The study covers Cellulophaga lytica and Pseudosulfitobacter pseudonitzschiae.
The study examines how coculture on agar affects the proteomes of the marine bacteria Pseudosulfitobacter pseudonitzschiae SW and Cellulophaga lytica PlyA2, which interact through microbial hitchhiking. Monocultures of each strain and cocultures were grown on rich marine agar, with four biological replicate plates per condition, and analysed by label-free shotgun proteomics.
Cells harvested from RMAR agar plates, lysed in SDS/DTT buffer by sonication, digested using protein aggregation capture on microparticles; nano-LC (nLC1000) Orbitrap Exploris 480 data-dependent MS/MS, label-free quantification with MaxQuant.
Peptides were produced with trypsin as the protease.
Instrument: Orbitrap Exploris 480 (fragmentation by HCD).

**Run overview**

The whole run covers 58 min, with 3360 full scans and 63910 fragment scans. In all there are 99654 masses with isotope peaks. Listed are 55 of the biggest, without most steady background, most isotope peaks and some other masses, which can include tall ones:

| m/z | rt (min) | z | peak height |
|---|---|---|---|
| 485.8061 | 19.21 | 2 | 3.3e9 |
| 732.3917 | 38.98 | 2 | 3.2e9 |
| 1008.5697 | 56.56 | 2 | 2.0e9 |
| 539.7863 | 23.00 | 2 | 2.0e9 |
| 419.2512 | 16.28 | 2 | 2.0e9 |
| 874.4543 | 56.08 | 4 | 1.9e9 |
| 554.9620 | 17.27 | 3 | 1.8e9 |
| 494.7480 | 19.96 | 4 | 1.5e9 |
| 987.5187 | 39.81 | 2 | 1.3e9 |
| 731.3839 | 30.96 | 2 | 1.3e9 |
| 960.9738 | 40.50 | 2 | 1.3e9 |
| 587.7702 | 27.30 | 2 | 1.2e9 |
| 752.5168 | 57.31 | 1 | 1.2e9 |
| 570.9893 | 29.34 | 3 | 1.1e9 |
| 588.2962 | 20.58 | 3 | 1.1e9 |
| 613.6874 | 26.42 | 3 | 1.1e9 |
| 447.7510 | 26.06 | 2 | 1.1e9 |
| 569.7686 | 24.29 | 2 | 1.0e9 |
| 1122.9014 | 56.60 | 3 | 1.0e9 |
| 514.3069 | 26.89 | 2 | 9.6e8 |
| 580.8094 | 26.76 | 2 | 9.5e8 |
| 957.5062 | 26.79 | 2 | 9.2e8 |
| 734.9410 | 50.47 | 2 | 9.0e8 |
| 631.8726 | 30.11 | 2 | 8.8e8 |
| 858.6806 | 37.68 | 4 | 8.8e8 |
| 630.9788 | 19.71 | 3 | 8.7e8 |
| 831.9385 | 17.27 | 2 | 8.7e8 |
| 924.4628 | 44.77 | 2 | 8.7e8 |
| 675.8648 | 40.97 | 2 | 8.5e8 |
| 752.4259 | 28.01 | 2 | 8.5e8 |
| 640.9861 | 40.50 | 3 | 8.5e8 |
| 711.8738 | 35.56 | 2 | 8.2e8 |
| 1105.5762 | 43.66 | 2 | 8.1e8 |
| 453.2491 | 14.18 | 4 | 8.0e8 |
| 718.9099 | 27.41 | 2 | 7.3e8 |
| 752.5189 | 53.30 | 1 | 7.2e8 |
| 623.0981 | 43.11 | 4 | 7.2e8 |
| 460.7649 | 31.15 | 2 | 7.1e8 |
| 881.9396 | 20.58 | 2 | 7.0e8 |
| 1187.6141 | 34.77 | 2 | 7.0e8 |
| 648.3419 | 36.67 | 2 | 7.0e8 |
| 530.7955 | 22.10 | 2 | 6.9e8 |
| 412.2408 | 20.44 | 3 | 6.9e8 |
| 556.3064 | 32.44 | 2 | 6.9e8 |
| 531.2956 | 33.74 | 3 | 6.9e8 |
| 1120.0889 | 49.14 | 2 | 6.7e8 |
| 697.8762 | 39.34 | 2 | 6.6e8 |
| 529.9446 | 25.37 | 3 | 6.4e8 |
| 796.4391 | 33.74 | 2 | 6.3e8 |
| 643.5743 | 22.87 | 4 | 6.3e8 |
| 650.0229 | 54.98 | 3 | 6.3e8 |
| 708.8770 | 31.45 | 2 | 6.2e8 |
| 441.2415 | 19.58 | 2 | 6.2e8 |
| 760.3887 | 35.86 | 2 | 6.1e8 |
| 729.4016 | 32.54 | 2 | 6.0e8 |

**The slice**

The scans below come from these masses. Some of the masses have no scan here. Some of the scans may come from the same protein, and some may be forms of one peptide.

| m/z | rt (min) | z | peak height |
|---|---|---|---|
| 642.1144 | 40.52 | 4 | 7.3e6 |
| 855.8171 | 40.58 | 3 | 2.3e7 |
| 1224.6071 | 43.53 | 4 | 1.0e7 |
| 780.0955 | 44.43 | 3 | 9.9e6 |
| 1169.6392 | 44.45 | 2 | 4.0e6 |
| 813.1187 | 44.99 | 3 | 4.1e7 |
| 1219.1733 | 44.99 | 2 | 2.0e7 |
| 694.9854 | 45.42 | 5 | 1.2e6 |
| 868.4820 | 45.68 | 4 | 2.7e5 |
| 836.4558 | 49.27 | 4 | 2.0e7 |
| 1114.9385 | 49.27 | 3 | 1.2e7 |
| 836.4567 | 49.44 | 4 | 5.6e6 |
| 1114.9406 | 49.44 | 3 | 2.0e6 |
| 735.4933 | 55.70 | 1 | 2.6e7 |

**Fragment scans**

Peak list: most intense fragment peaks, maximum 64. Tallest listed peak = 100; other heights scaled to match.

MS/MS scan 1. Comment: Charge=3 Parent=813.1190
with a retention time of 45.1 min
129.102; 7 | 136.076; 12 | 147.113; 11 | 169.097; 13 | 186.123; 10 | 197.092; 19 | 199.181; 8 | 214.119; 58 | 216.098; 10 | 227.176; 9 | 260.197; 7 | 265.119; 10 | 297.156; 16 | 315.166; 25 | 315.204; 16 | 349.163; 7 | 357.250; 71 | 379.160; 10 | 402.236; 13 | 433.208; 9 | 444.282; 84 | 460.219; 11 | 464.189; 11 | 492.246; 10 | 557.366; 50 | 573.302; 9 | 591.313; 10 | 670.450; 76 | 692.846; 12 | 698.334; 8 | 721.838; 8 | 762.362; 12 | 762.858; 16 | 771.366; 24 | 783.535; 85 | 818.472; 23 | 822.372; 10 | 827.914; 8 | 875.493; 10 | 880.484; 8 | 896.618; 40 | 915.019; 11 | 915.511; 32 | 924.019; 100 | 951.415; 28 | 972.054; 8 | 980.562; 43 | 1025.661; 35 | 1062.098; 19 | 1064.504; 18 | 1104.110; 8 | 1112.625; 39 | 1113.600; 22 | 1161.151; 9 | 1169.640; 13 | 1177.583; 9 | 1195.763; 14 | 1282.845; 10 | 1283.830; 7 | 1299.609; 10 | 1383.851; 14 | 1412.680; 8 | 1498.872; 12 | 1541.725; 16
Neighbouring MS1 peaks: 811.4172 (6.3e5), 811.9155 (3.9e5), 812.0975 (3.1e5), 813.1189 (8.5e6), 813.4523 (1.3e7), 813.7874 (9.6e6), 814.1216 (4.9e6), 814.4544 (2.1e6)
Annotation:
129.102 → y1-H2O
136.076 → immonium Y
147.113 → y1
186.123 → a2
197.092 → b2-NH3
199.181 → int(IL-CO)
214.119 → b2
216.098 → int(NT)
227.176 → int(IL)
260.197 → y2
265.119 → int(TY)
297.156 → b3-H2O
315.166 → b3
349.163 → int(PNH)
357.250 → y3
379.160 → int(NTY)
444.282 → y4
460.219 → b4-H2O
464.189 → int(PNHD)
492.246 → int(NTYL)
557.366 → y5
573.302 → b5-H2O
591.313 → b5
670.450 → y6
698.334 → b13-NH3 2+
762.362 → b14-H2O 2+
762.858 → b14-NH3 2+
771.366 → b14 2+
783.535 → y7
818.472 → y15 2+
827.914 → b15 2+
875.493 → y16 2+
896.618 → y8
915.019 → y17-H2O 2+
915.511 → y17-NH3 2+
924.019 → y17 2+
972.054 → y18-NH3 2+
980.562 → y18 2+
1025.661 → y9
1062.098 → y19 2+
1104.110 → y20-NH3 2+
1112.625 → y20 2+
1169.640 → y21 2+
1195.763 → y11
1383.851 → y13
1412.680 → b13
1498.872 → y14
1541.725 → b14
Candidate sequences:
1) VNTYLPNHDTSGLEILILSPLK: 0.99
Protein: Isocitrate dehydrogenase [NADP] (Celly_0015, F0RFA8)

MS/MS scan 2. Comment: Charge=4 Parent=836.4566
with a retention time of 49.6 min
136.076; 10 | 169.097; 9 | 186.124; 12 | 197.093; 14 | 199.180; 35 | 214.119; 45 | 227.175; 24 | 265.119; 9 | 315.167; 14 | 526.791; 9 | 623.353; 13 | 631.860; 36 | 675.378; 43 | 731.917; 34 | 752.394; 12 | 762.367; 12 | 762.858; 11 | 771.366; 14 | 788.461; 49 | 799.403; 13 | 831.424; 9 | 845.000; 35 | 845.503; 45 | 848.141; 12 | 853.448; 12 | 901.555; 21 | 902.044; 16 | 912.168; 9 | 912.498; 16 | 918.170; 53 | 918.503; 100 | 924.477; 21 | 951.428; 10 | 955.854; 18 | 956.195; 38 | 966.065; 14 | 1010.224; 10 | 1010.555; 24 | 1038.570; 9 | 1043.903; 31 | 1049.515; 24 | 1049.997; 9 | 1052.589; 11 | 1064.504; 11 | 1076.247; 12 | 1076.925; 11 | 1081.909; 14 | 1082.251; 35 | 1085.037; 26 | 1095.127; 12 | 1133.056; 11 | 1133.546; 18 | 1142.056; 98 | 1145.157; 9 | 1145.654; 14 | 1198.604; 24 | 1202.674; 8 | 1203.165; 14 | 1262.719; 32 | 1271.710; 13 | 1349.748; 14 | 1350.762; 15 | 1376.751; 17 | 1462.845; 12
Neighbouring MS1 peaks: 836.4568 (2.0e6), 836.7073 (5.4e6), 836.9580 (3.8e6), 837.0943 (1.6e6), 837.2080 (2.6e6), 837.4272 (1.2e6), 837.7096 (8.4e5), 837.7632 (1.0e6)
Compared with scan 1, this peptide measures about 905.46 Da heavier. Recurring here: scan 1's b2, b3 and b14 2+. Moved by the same mass, divided by the ion's charge: that scan's y3 to 1262.719 (y11 here), y4 to 1349.748 (y12 here), y5 to 1462.845 (y13 here), y17 2+ to 1376.751 (y25 2+ here).
Annotation:
136.076 → immonium Y
186.124 → a2
197.093 → b2-NH3
199.180 → int(IL-CO)
214.119 → b2
227.175 → int(IL)
265.119 → int(TY)
315.167 → b3
526.791 → y9 2+
623.353 → y5
631.860 → y11 2+
675.378 → y12 2+
731.917 → y13 2+
752.394 → y6
762.367 → b14-H2O 2+
762.858 → b14-NH3 2+
771.366 → b14 2+
788.461 → y14 2+
845.000 → y15 2+
845.503 → y15 2+ M+1
853.448 → y7
901.555 → y16 2+
918.170 → y25 3+
918.503 → y25 3+ M+1
924.477 → y8
955.854 → y26 3+
956.195 → y26 3+ M+1
966.065 → y17 2+
1010.224 → y27 3+
1010.555 → y27 3+ M+1
1043.903 → y28 3+
1081.909 → y29 3+
1082.251 → y29 3+ M+1
1145.157 → y21 2+
1145.654 → y21 2+ M+1
1202.674 → y22 2+
1262.719 → y11
1349.748 → y12
1350.762 → y12 M+1
1376.751 → y25 2+
1462.845 → y13
Candidate sequences:
1) VNTYLPNHDTSGLEILILSPLKATEYTLAR: 0.99
Protein: Isocitrate dehydrogenase [NADP] (Celly_0015, F0RFA8)

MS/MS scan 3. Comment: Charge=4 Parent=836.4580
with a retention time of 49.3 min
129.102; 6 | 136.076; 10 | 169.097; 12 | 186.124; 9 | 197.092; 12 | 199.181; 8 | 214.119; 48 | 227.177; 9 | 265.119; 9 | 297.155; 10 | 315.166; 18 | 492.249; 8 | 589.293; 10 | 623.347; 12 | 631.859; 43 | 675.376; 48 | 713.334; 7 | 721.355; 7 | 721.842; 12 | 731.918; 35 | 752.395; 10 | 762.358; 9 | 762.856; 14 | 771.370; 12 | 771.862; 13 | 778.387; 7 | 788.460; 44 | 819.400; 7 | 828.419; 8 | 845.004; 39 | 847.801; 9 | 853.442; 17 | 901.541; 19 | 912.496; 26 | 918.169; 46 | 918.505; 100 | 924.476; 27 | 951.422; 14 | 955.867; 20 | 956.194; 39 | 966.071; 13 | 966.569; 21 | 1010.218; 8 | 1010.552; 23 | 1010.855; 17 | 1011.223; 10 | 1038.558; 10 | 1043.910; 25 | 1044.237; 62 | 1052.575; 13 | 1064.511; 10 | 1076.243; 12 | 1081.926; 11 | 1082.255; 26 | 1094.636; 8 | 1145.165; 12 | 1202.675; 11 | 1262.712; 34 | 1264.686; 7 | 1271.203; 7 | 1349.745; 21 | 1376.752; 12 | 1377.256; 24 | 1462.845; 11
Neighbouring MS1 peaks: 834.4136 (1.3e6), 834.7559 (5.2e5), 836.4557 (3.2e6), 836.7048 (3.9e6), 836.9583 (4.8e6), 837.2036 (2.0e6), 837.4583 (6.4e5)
The same precursor as scan 2 and at about the same time. Recurring here: that scan's y17 2+, y21 2+, y22 2+, y25 2+, y25 3+, y26 3+, y27 3+ and y28 3+.
Annotation:
136.076 → immonium Y
186.124 → a2
197.092 → b2-NH3
199.181 → int(IL-CO)
214.119 → b2
227.177 → int(IL)
265.119 → int(TY)
297.155 → b3-H2O
315.166 → b3
492.249 → int(NTYL)
623.347 → y5
631.859 → y11 2+
675.376 → y12 2+
731.918 → y13 2+
752.395 → y6
762.358 → b14-H2O 2+
762.856 → b14-NH3 2+
771.370 → b14 2+
788.460 → y14 2+
819.400 → b15-NH3 2+
845.004 → y15 2+
847.801 → y23 3+
853.442 → y7
901.541 → y16 2+
918.169 → y25 3+
918.505 → y25 3+ M+1
924.476 → y8
955.867 → y26 3+
956.194 → y26 3+ M+1
966.071 → y17 2+
966.569 → y17 2+ M+1
1010.218 → y27 3+
1010.552 → y27 3+ M+1
1043.910 → y28 3+
1044.237 → y28 3+ M+1
1052.575 → y9
1094.636 → y20 2+
1145.165 → y21 2+
1202.675 → y22 2+
1262.712 → y11
1271.203 → y23 2+
1349.745 → y12
1376.752 → y25 2+
1377.256 → y25 2+ M+1
Candidate sequences:
1) VNTYLPNHDTSGLEILILSPLKATEYTLAR: 0.99
Protein: Isocitrate dehydrogenase [NADP] (Celly_0015, F0RFA8)

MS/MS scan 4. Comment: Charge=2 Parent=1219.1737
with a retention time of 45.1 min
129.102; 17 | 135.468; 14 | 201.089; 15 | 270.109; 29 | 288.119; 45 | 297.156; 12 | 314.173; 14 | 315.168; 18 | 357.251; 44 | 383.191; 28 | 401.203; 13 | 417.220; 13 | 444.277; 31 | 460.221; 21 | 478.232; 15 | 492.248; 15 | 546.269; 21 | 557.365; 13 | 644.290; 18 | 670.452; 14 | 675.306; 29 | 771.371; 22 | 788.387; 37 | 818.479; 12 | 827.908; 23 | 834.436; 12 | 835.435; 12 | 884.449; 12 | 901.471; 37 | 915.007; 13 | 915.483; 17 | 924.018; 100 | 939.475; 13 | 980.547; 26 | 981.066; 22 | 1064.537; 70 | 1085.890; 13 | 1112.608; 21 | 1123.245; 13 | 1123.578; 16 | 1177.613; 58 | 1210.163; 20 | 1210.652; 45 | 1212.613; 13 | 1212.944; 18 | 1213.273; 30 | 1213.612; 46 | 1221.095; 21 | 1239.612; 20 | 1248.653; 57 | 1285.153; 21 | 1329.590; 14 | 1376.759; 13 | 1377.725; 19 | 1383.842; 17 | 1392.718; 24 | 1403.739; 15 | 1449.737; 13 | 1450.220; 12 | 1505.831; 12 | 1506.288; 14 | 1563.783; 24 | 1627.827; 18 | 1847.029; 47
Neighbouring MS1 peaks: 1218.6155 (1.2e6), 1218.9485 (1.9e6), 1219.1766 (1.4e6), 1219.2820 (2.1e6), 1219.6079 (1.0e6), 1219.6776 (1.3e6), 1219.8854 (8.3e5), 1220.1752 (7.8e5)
The same neutral mass as scan 1, at another charge and at about the same time. Shared peaks include scan 1's y4, y5, y6, y13, y15 2+, y17 2+, y18 2+ and y20 2+.
Annotation:
129.102 → y1-H2O
297.156 → b3-H2O
315.168 → b3
357.251 → y3
444.277 → y4
460.221 → b4-H2O
478.232 → b4
492.248 → int(NTYL)
557.365 → y5
670.452 → y6
771.371 → b14 2+
818.479 → y15 2+
827.908 → b15 2+
884.449 → b16 2+
915.007 → y17-H2O 2+
924.018 → y17 2+
939.475 → b8
980.547 → y18 2+
1112.608 → y20 2+
1210.163 → prec-H2O 2+
1210.652 → prec-NH3 2+
1383.842 → y13
1847.029 → y17
Candidate sequences:
1) VNTYLPNHDTSGLEILILSPLK: 0.99
Protein: Isocitrate dehydrogenase [NADP] (Celly_0015, F0RFA8)
Likely also present: DATIQDLNTIKADITEEDYQKALYIIEENQR (3+), giving b3 288.119, b4 401.203, y3 417.220, b6 644.290, y5 675.306, y6 788.387, y7 901.471, y8 1064.537, y10 1248.653, y11 1376.759

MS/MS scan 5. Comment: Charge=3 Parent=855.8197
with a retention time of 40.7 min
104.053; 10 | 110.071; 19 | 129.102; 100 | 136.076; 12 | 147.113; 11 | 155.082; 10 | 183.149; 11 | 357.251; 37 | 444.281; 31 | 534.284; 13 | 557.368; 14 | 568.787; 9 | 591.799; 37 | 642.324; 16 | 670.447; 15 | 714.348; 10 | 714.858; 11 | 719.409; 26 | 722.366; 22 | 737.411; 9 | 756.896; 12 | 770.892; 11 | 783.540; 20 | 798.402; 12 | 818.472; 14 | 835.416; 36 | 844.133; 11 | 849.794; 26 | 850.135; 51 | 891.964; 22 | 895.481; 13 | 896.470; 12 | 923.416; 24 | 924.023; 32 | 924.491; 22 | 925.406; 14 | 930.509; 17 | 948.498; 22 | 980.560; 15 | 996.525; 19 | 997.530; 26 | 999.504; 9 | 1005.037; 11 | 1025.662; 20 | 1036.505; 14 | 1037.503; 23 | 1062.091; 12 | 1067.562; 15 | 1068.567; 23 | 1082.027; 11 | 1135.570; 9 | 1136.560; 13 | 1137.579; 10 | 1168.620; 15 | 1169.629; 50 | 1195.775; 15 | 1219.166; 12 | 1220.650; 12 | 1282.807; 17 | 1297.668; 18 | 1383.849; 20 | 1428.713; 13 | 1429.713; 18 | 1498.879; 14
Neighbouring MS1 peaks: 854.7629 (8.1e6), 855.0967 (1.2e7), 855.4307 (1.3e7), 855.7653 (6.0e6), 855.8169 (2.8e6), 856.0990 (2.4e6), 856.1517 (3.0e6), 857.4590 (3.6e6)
Compared with scan 1, the neutral mass is about 128.10 Da heavier. The peaks in common include that scan's y11, y13, y14, y15 2+, y17 2+, y18 2+, y19 2+ and y21 2+. Moved by the same mass, divided by the ion's charge: scan 1's b5 to 719.409 (b6 here), b14 2+ to 835.416 (b15 2+ here), b15 2+ to 891.964 (b16 2+ here).
Annotation:
110.071 → immonium H
129.102 → y1-H2O
136.076 → immonium Y
147.113 → y1
357.251 → y3
444.281 → y4
534.284 → b9 2+
557.368 → y5
591.799 → b10 2+
642.324 → b11 2+
670.447 → y6
714.348 → b13 2+
719.409 → b6
770.892 → b14 2+
783.540 → y7
818.472 → y15 2+
835.416 → b15 2+
850.135 → prec-NH3 3+
891.964 → b16 2+
924.023 → y17 2+
930.509 → b8
948.498 → b17 2+
980.560 → y18 2+
996.525 → b18-NH3 2+
1005.037 → b18 2+
1025.662 → y9
1062.091 → y19 2+
1067.562 → b9
1169.629 → y21 2+
1195.775 → y11
1219.166 → y22 2+
1282.807 → y12
1383.849 → y13
1498.879 → y14
Candidate sequences:
1) KVNTYLPNHDTSGLEILILSPLK: 0.99
Protein: Isocitrate dehydrogenase [NADP] (Celly_0015, F0RFA8)
Likely also present: ATTKEDYNIVMQTATSAFKTWR (3+), giving y5 737.411, y7 895.481, b8 923.416, b10 1135.570, y10 1168.620

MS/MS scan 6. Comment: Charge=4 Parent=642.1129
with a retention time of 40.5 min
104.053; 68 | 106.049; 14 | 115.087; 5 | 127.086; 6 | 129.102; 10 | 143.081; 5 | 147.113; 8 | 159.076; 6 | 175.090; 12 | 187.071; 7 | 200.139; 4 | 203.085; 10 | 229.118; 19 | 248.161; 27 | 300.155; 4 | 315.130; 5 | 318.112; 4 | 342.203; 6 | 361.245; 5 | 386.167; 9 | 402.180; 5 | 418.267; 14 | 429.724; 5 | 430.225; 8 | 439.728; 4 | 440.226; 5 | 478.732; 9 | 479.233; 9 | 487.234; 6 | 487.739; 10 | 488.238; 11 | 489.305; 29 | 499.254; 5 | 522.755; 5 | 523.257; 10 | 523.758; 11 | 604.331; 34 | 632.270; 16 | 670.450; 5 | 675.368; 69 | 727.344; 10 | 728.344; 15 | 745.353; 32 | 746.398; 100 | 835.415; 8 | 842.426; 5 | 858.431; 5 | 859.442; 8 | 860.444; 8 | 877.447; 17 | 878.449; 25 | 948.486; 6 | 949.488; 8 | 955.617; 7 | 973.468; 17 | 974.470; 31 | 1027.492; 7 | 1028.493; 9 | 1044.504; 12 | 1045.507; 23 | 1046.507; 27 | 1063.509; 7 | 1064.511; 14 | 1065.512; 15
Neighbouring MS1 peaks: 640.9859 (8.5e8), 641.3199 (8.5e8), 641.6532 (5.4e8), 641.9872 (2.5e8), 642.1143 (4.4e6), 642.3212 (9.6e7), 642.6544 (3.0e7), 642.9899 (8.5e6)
Same neutral mass as scan 5, in a different charge state and at about the same time. Shared peaks include that scan's b15 2+, b17 2+, y1 and y6.
Annotation:
129.102 → y1-H2O
147.113 → y1
670.450 → y6
835.415 → b15 2+
948.486 → b17 2+
Candidate sequences:
1) KVNTYLPNHDTSGLEILILSPLK: 0.60
Protein: Isocitrate dehydrogenase [NADP] (Celly_0015, F0RFA8), if the peptide is right

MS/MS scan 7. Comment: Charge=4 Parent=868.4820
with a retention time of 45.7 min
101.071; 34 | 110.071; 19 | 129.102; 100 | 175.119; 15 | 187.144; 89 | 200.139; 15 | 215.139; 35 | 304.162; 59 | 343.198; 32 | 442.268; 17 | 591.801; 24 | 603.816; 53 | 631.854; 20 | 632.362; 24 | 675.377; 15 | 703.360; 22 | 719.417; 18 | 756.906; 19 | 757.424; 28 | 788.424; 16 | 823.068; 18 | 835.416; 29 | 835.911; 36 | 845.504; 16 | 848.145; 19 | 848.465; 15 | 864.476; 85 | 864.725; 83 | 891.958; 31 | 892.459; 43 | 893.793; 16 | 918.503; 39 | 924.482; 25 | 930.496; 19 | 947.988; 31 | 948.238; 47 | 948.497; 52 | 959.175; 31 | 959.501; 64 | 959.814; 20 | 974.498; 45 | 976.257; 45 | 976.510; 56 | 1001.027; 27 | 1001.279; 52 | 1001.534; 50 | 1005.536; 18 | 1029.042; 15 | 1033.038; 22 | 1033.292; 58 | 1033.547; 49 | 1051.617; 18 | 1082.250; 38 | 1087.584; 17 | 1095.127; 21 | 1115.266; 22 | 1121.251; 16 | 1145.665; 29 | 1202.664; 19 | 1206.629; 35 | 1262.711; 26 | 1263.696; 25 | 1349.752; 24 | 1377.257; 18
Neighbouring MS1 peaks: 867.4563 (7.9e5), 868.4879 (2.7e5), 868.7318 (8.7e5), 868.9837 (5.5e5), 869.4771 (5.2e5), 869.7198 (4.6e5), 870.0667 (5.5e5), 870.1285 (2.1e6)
Against scan 3, this peptide measures about 128.10 Da heavier. The peaks in common include scan 3's y8, y11, y11 2+, y12, y12 2+ and y22 2+. Shifted by that mass, divided by the ion's charge: that scan's b14 2+ to 835.416 (b15 2+ here).
Annotation:
110.071 → immonium H
175.119 → y1
591.801 → b10 2+
631.854 → y11 2+
632.362 → y11 2+ M+1
675.377 → y12 2+
719.417 → b6
835.416 → b15 2+
835.911 → b15 2+ M+1
891.958 → b16 2+
892.459 → b16 2+ M+1
924.482 → y8
930.496 → b8
948.497 → b17 2+
1202.664 → y22 2+
1262.711 → y11
1349.752 → y12
Candidate sequences:
1) KVNTYLPNHDTSGLEILILSPLKATEYTLAR: 0.90
Protein: Isocitrate dehydrogenase [NADP] (Celly_0015, F0RFA8)

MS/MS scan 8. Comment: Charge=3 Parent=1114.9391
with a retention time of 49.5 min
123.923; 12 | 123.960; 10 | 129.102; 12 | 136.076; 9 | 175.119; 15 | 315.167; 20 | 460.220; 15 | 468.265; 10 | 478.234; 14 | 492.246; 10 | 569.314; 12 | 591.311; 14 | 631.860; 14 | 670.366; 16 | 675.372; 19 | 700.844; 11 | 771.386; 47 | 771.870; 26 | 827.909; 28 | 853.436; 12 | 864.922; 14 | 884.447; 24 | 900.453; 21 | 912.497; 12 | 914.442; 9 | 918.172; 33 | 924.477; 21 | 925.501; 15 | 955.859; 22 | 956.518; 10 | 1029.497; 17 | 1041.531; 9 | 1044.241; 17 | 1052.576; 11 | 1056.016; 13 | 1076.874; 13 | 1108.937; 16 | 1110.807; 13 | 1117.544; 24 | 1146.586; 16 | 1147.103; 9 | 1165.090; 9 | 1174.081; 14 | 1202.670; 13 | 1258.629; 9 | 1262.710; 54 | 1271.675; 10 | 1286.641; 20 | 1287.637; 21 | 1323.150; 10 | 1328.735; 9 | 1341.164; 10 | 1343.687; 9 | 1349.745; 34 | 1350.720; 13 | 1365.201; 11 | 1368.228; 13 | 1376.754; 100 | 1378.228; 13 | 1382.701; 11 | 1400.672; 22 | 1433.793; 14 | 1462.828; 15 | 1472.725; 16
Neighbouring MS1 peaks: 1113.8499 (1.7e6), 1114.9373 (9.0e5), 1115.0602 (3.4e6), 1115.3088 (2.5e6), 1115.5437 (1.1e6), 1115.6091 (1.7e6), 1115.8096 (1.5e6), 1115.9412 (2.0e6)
Same neutral mass as scan 2, in a different charge state and at about the same time. Shared peaks include that scan's y8, y11, y11 2+, y12, y12 2+, y13, y22 2+ and y25 2+.
Annotation:
136.076 → immonium Y
175.119 → y1
315.167 → b3
460.220 → b4-H2O
478.234 → b4
492.246 → int(NTYL)
591.311 → b5
631.860 → y11 2+
675.372 → y12 2+
827.909 → b15 2+
853.436 → y7
884.447 → b16 2+
924.477 → y8
1052.576 → y9
1108.937 → prec-H2O 3+
1202.670 → y22 2+
1262.710 → y11
1349.745 → y12
1368.228 → y25-NH3 2+
1376.754 → y25 2+
1462.828 → y13
Candidate sequences:
1) VNTYLPNHDTSGLEILILSPLKATEYTLAR: 0.90
Protein: Isocitrate dehydrogenase [NADP] (Celly_0015, F0RFA8)

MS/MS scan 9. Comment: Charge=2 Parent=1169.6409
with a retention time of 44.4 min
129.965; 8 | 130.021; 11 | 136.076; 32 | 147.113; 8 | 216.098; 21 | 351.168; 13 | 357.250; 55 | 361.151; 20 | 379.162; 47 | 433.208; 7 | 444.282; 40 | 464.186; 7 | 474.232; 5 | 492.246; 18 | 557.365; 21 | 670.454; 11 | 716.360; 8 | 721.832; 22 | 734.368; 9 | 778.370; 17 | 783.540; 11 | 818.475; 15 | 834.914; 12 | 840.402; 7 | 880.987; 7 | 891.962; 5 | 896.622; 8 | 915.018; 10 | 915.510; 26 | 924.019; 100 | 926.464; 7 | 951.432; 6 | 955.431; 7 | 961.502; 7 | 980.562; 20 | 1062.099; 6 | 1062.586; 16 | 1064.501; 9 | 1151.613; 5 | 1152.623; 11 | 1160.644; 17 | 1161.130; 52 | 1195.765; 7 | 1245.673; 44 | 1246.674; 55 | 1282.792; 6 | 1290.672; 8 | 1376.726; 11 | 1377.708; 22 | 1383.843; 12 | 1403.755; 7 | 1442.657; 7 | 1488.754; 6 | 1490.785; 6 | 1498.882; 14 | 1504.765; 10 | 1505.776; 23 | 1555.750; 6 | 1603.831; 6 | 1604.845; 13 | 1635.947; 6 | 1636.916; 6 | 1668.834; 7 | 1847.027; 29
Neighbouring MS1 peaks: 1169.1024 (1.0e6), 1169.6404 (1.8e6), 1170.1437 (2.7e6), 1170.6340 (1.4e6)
Against scan 4, the neutral mass is about 99.07 Da lighter. Shared peaks include that scan's y4, y5, y6, y13, y15 2+, y17, y17 2+ and y18 2+. Shifted by that mass, divided by the ion's charge: that scan's b3 to 216.098 (b2 here), b4 to 379.162 (b3 here), b8 to 840.402 (b7 here), b14 2+ to 721.832 (b13 2+ here), b15 2+ to 778.370 (b14 2+ here).
Annotation:
136.076 → immonium Y
147.113 → y1
216.098 → b2
351.168 → a3
357.250 → y3
361.151 → b3-H2O
379.162 → b3
444.282 → y4
464.186 → int(PNHD)
474.232 → b4-H2O
492.246 → b4
557.365 → y5
670.454 → y6
721.832 → b13 2+
778.370 → b14 2+
783.540 → y7
818.475 → y15 2+
834.914 → b15 2+
840.402 → b7
896.622 → y8
915.018 → y17-H2O 2+
915.510 → y17-NH3 2+
924.019 → y17 2+
955.431 → b8
980.562 → y18 2+
1062.099 → y19 2+
1160.644 → prec-H2O 2+
1161.130 → prec-NH3 2+
1195.765 → y11
1282.792 → y12
1383.843 → y13
1442.657 → b13
1498.882 → y14
1555.750 → b14
1635.947 → y15
1668.834 → b15
1847.027 → y17
Candidate sequences:
1) NTYLPNHDTSGLEILILSPLK: 0.99
Protein: Isocitrate dehydrogenase [NADP] (Celly_0015, F0RFA8)

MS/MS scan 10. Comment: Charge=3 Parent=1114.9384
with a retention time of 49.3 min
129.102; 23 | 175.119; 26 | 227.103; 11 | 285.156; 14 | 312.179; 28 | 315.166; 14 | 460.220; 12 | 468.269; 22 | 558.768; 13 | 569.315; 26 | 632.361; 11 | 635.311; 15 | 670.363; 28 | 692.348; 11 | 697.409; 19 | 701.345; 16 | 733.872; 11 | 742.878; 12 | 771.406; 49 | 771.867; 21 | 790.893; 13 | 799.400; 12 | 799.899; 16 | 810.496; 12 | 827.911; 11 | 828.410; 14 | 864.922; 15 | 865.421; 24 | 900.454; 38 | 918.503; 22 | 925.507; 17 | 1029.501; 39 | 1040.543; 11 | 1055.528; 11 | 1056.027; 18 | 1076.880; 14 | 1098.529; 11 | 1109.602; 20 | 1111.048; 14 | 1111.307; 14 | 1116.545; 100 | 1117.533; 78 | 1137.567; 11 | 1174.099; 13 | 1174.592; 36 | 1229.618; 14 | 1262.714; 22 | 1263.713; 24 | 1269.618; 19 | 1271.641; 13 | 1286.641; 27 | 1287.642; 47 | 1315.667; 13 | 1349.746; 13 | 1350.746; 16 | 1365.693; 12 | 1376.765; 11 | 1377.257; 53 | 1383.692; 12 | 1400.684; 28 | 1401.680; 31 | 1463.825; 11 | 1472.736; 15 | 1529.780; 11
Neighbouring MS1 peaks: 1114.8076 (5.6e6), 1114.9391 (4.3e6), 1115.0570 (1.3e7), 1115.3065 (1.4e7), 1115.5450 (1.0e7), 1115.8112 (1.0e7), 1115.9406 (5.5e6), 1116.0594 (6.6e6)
Same precursor as scan 8 and at about the same time. Recurring here: that scan's b3, b15 2+, y1, y11, y12 and y25 2+.
Annotation:
175.119 → y1
312.179 → y5 2+
315.166 → b3
460.220 → b4-H2O
670.363 → b6-H2O
827.911 → b15 2+
828.410 → b15 2+ M+1
1262.714 → y11
1263.713 → y11 M+1
1349.746 → y12
1350.746 → y12 M+1
1376.765 → y25 2+
Candidate sequences:
1) VNTYLPNHDTSGLEILILSPLKATEYTLAR: 0.60
Protein: Isocitrate dehydrogenase [NADP] (Celly_0015, F0RFA8), if the peptide is right

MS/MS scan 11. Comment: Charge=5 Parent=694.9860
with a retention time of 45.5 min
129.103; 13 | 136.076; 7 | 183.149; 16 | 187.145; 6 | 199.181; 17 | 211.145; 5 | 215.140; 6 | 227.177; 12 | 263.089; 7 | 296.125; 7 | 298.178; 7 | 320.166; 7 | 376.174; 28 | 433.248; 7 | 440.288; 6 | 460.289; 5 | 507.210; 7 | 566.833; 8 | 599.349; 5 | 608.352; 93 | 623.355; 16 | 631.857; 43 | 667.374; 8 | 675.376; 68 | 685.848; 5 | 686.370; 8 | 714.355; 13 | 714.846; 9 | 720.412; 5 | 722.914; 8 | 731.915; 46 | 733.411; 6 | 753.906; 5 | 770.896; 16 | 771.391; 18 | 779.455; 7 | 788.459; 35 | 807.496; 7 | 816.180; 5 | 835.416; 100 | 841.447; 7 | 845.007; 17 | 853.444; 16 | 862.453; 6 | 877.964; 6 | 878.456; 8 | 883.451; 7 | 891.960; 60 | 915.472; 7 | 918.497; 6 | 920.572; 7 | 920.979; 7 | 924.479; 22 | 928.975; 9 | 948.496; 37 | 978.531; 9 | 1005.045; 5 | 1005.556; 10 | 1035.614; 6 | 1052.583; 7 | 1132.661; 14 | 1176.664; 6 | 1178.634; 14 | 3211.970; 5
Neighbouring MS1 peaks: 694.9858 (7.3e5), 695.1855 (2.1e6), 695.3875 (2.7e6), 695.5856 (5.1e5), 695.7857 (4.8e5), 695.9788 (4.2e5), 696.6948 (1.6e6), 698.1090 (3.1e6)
The same neutral mass as scan 7, at another charge and at about the same time. Shared peaks include that scan's b15 2+, b16 2+, b17 2+, y8, y11 2+ and y12 2+.
Annotation:
136.076 → immonium Y
187.145 → int(TL-CO)
199.181 → int(IL-CO)
211.145 → b2-NH3
215.140 → int(TL)
227.177 → int(IL)
298.178 → int(LSP)
460.289 → y4
623.355 → y5
631.857 → y11 2+
675.376 → y12 2+
685.848 → b12 2+
714.355 → b13 2+
722.914 → y13-H2O 2+
731.915 → y13 2+
770.896 → b14 2+
771.391 → b14 2+ M+1
779.455 → y14-H2O 2+
788.459 → y14 2+
835.416 → b15 2+
845.007 → y15 2+
853.444 → y7
883.451 → b16-NH3 2+
891.960 → b16 2+
924.479 → y8
948.496 → b17 2+
1005.045 → b18 2+
1052.583 → y9
Candidate sequences:
1) KVNTYLPNHDTSGLEILILSPLKATEYTLAR: 0.90
Protein: Isocitrate dehydrogenase [NADP] (Celly_0015, F0RFA8)

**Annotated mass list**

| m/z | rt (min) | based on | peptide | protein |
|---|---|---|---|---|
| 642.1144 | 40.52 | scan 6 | KVNTYLPNHDTSGLEILILSPLK (uncertain) | Isocitrate dehydrogenase [NADP] (F0RFA8), if the peptide is right |
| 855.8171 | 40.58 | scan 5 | KVNTYLPNHDTSGLEILILSPLK | Isocitrate dehydrogenase [NADP] (F0RFA8) |
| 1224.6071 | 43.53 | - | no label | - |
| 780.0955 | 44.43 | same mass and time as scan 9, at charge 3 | NTYLPNHDTSGLEILILSPLK | Isocitrate dehydrogenase [NADP] (F0RFA8) |
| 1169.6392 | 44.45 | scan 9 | NTYLPNHDTSGLEILILSPLK | Isocitrate dehydrogenase [NADP] (F0RFA8) |
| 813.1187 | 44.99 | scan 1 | VNTYLPNHDTSGLEILILSPLK | Isocitrate dehydrogenase [NADP] (F0RFA8) |
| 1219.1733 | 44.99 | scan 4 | VNTYLPNHDTSGLEILILSPLK | Isocitrate dehydrogenase [NADP] (F0RFA8) |
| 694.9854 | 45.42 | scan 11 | KVNTYLPNHDTSGLEILILSPLKATEYTLAR | Isocitrate dehydrogenase [NADP] (F0RFA8) |
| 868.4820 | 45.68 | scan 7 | KVNTYLPNHDTSGLEILILSPLKATEYTLAR | Isocitrate dehydrogenase [NADP] (F0RFA8) |
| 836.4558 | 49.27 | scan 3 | VNTYLPNHDTSGLEILILSPLKATEYTLAR | Isocitrate dehydrogenase [NADP] (F0RFA8) |
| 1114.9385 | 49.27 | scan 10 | VNTYLPNHDTSGLEILILSPLKATEYTLAR (uncertain) | Isocitrate dehydrogenase [NADP] (F0RFA8), if the peptide is right |
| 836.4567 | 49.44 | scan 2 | VNTYLPNHDTSGLEILILSPLKATEYTLAR | Isocitrate dehydrogenase [NADP] (F0RFA8) |
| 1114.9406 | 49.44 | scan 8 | VNTYLPNHDTSGLEILILSPLKATEYTLAR | Isocitrate dehydrogenase [NADP] (F0RFA8) |
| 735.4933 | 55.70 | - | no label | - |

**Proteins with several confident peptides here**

- Scans 1, 2, 3, 4, 5, 7, 8, 9 and 11: 5 peptides of Isocitrate dehydrogenase [NADP] (Celly_0015, F0RFA8). These scans cover residues 497-527 of its 736 residues. Scans 6 and 10 may belong here too.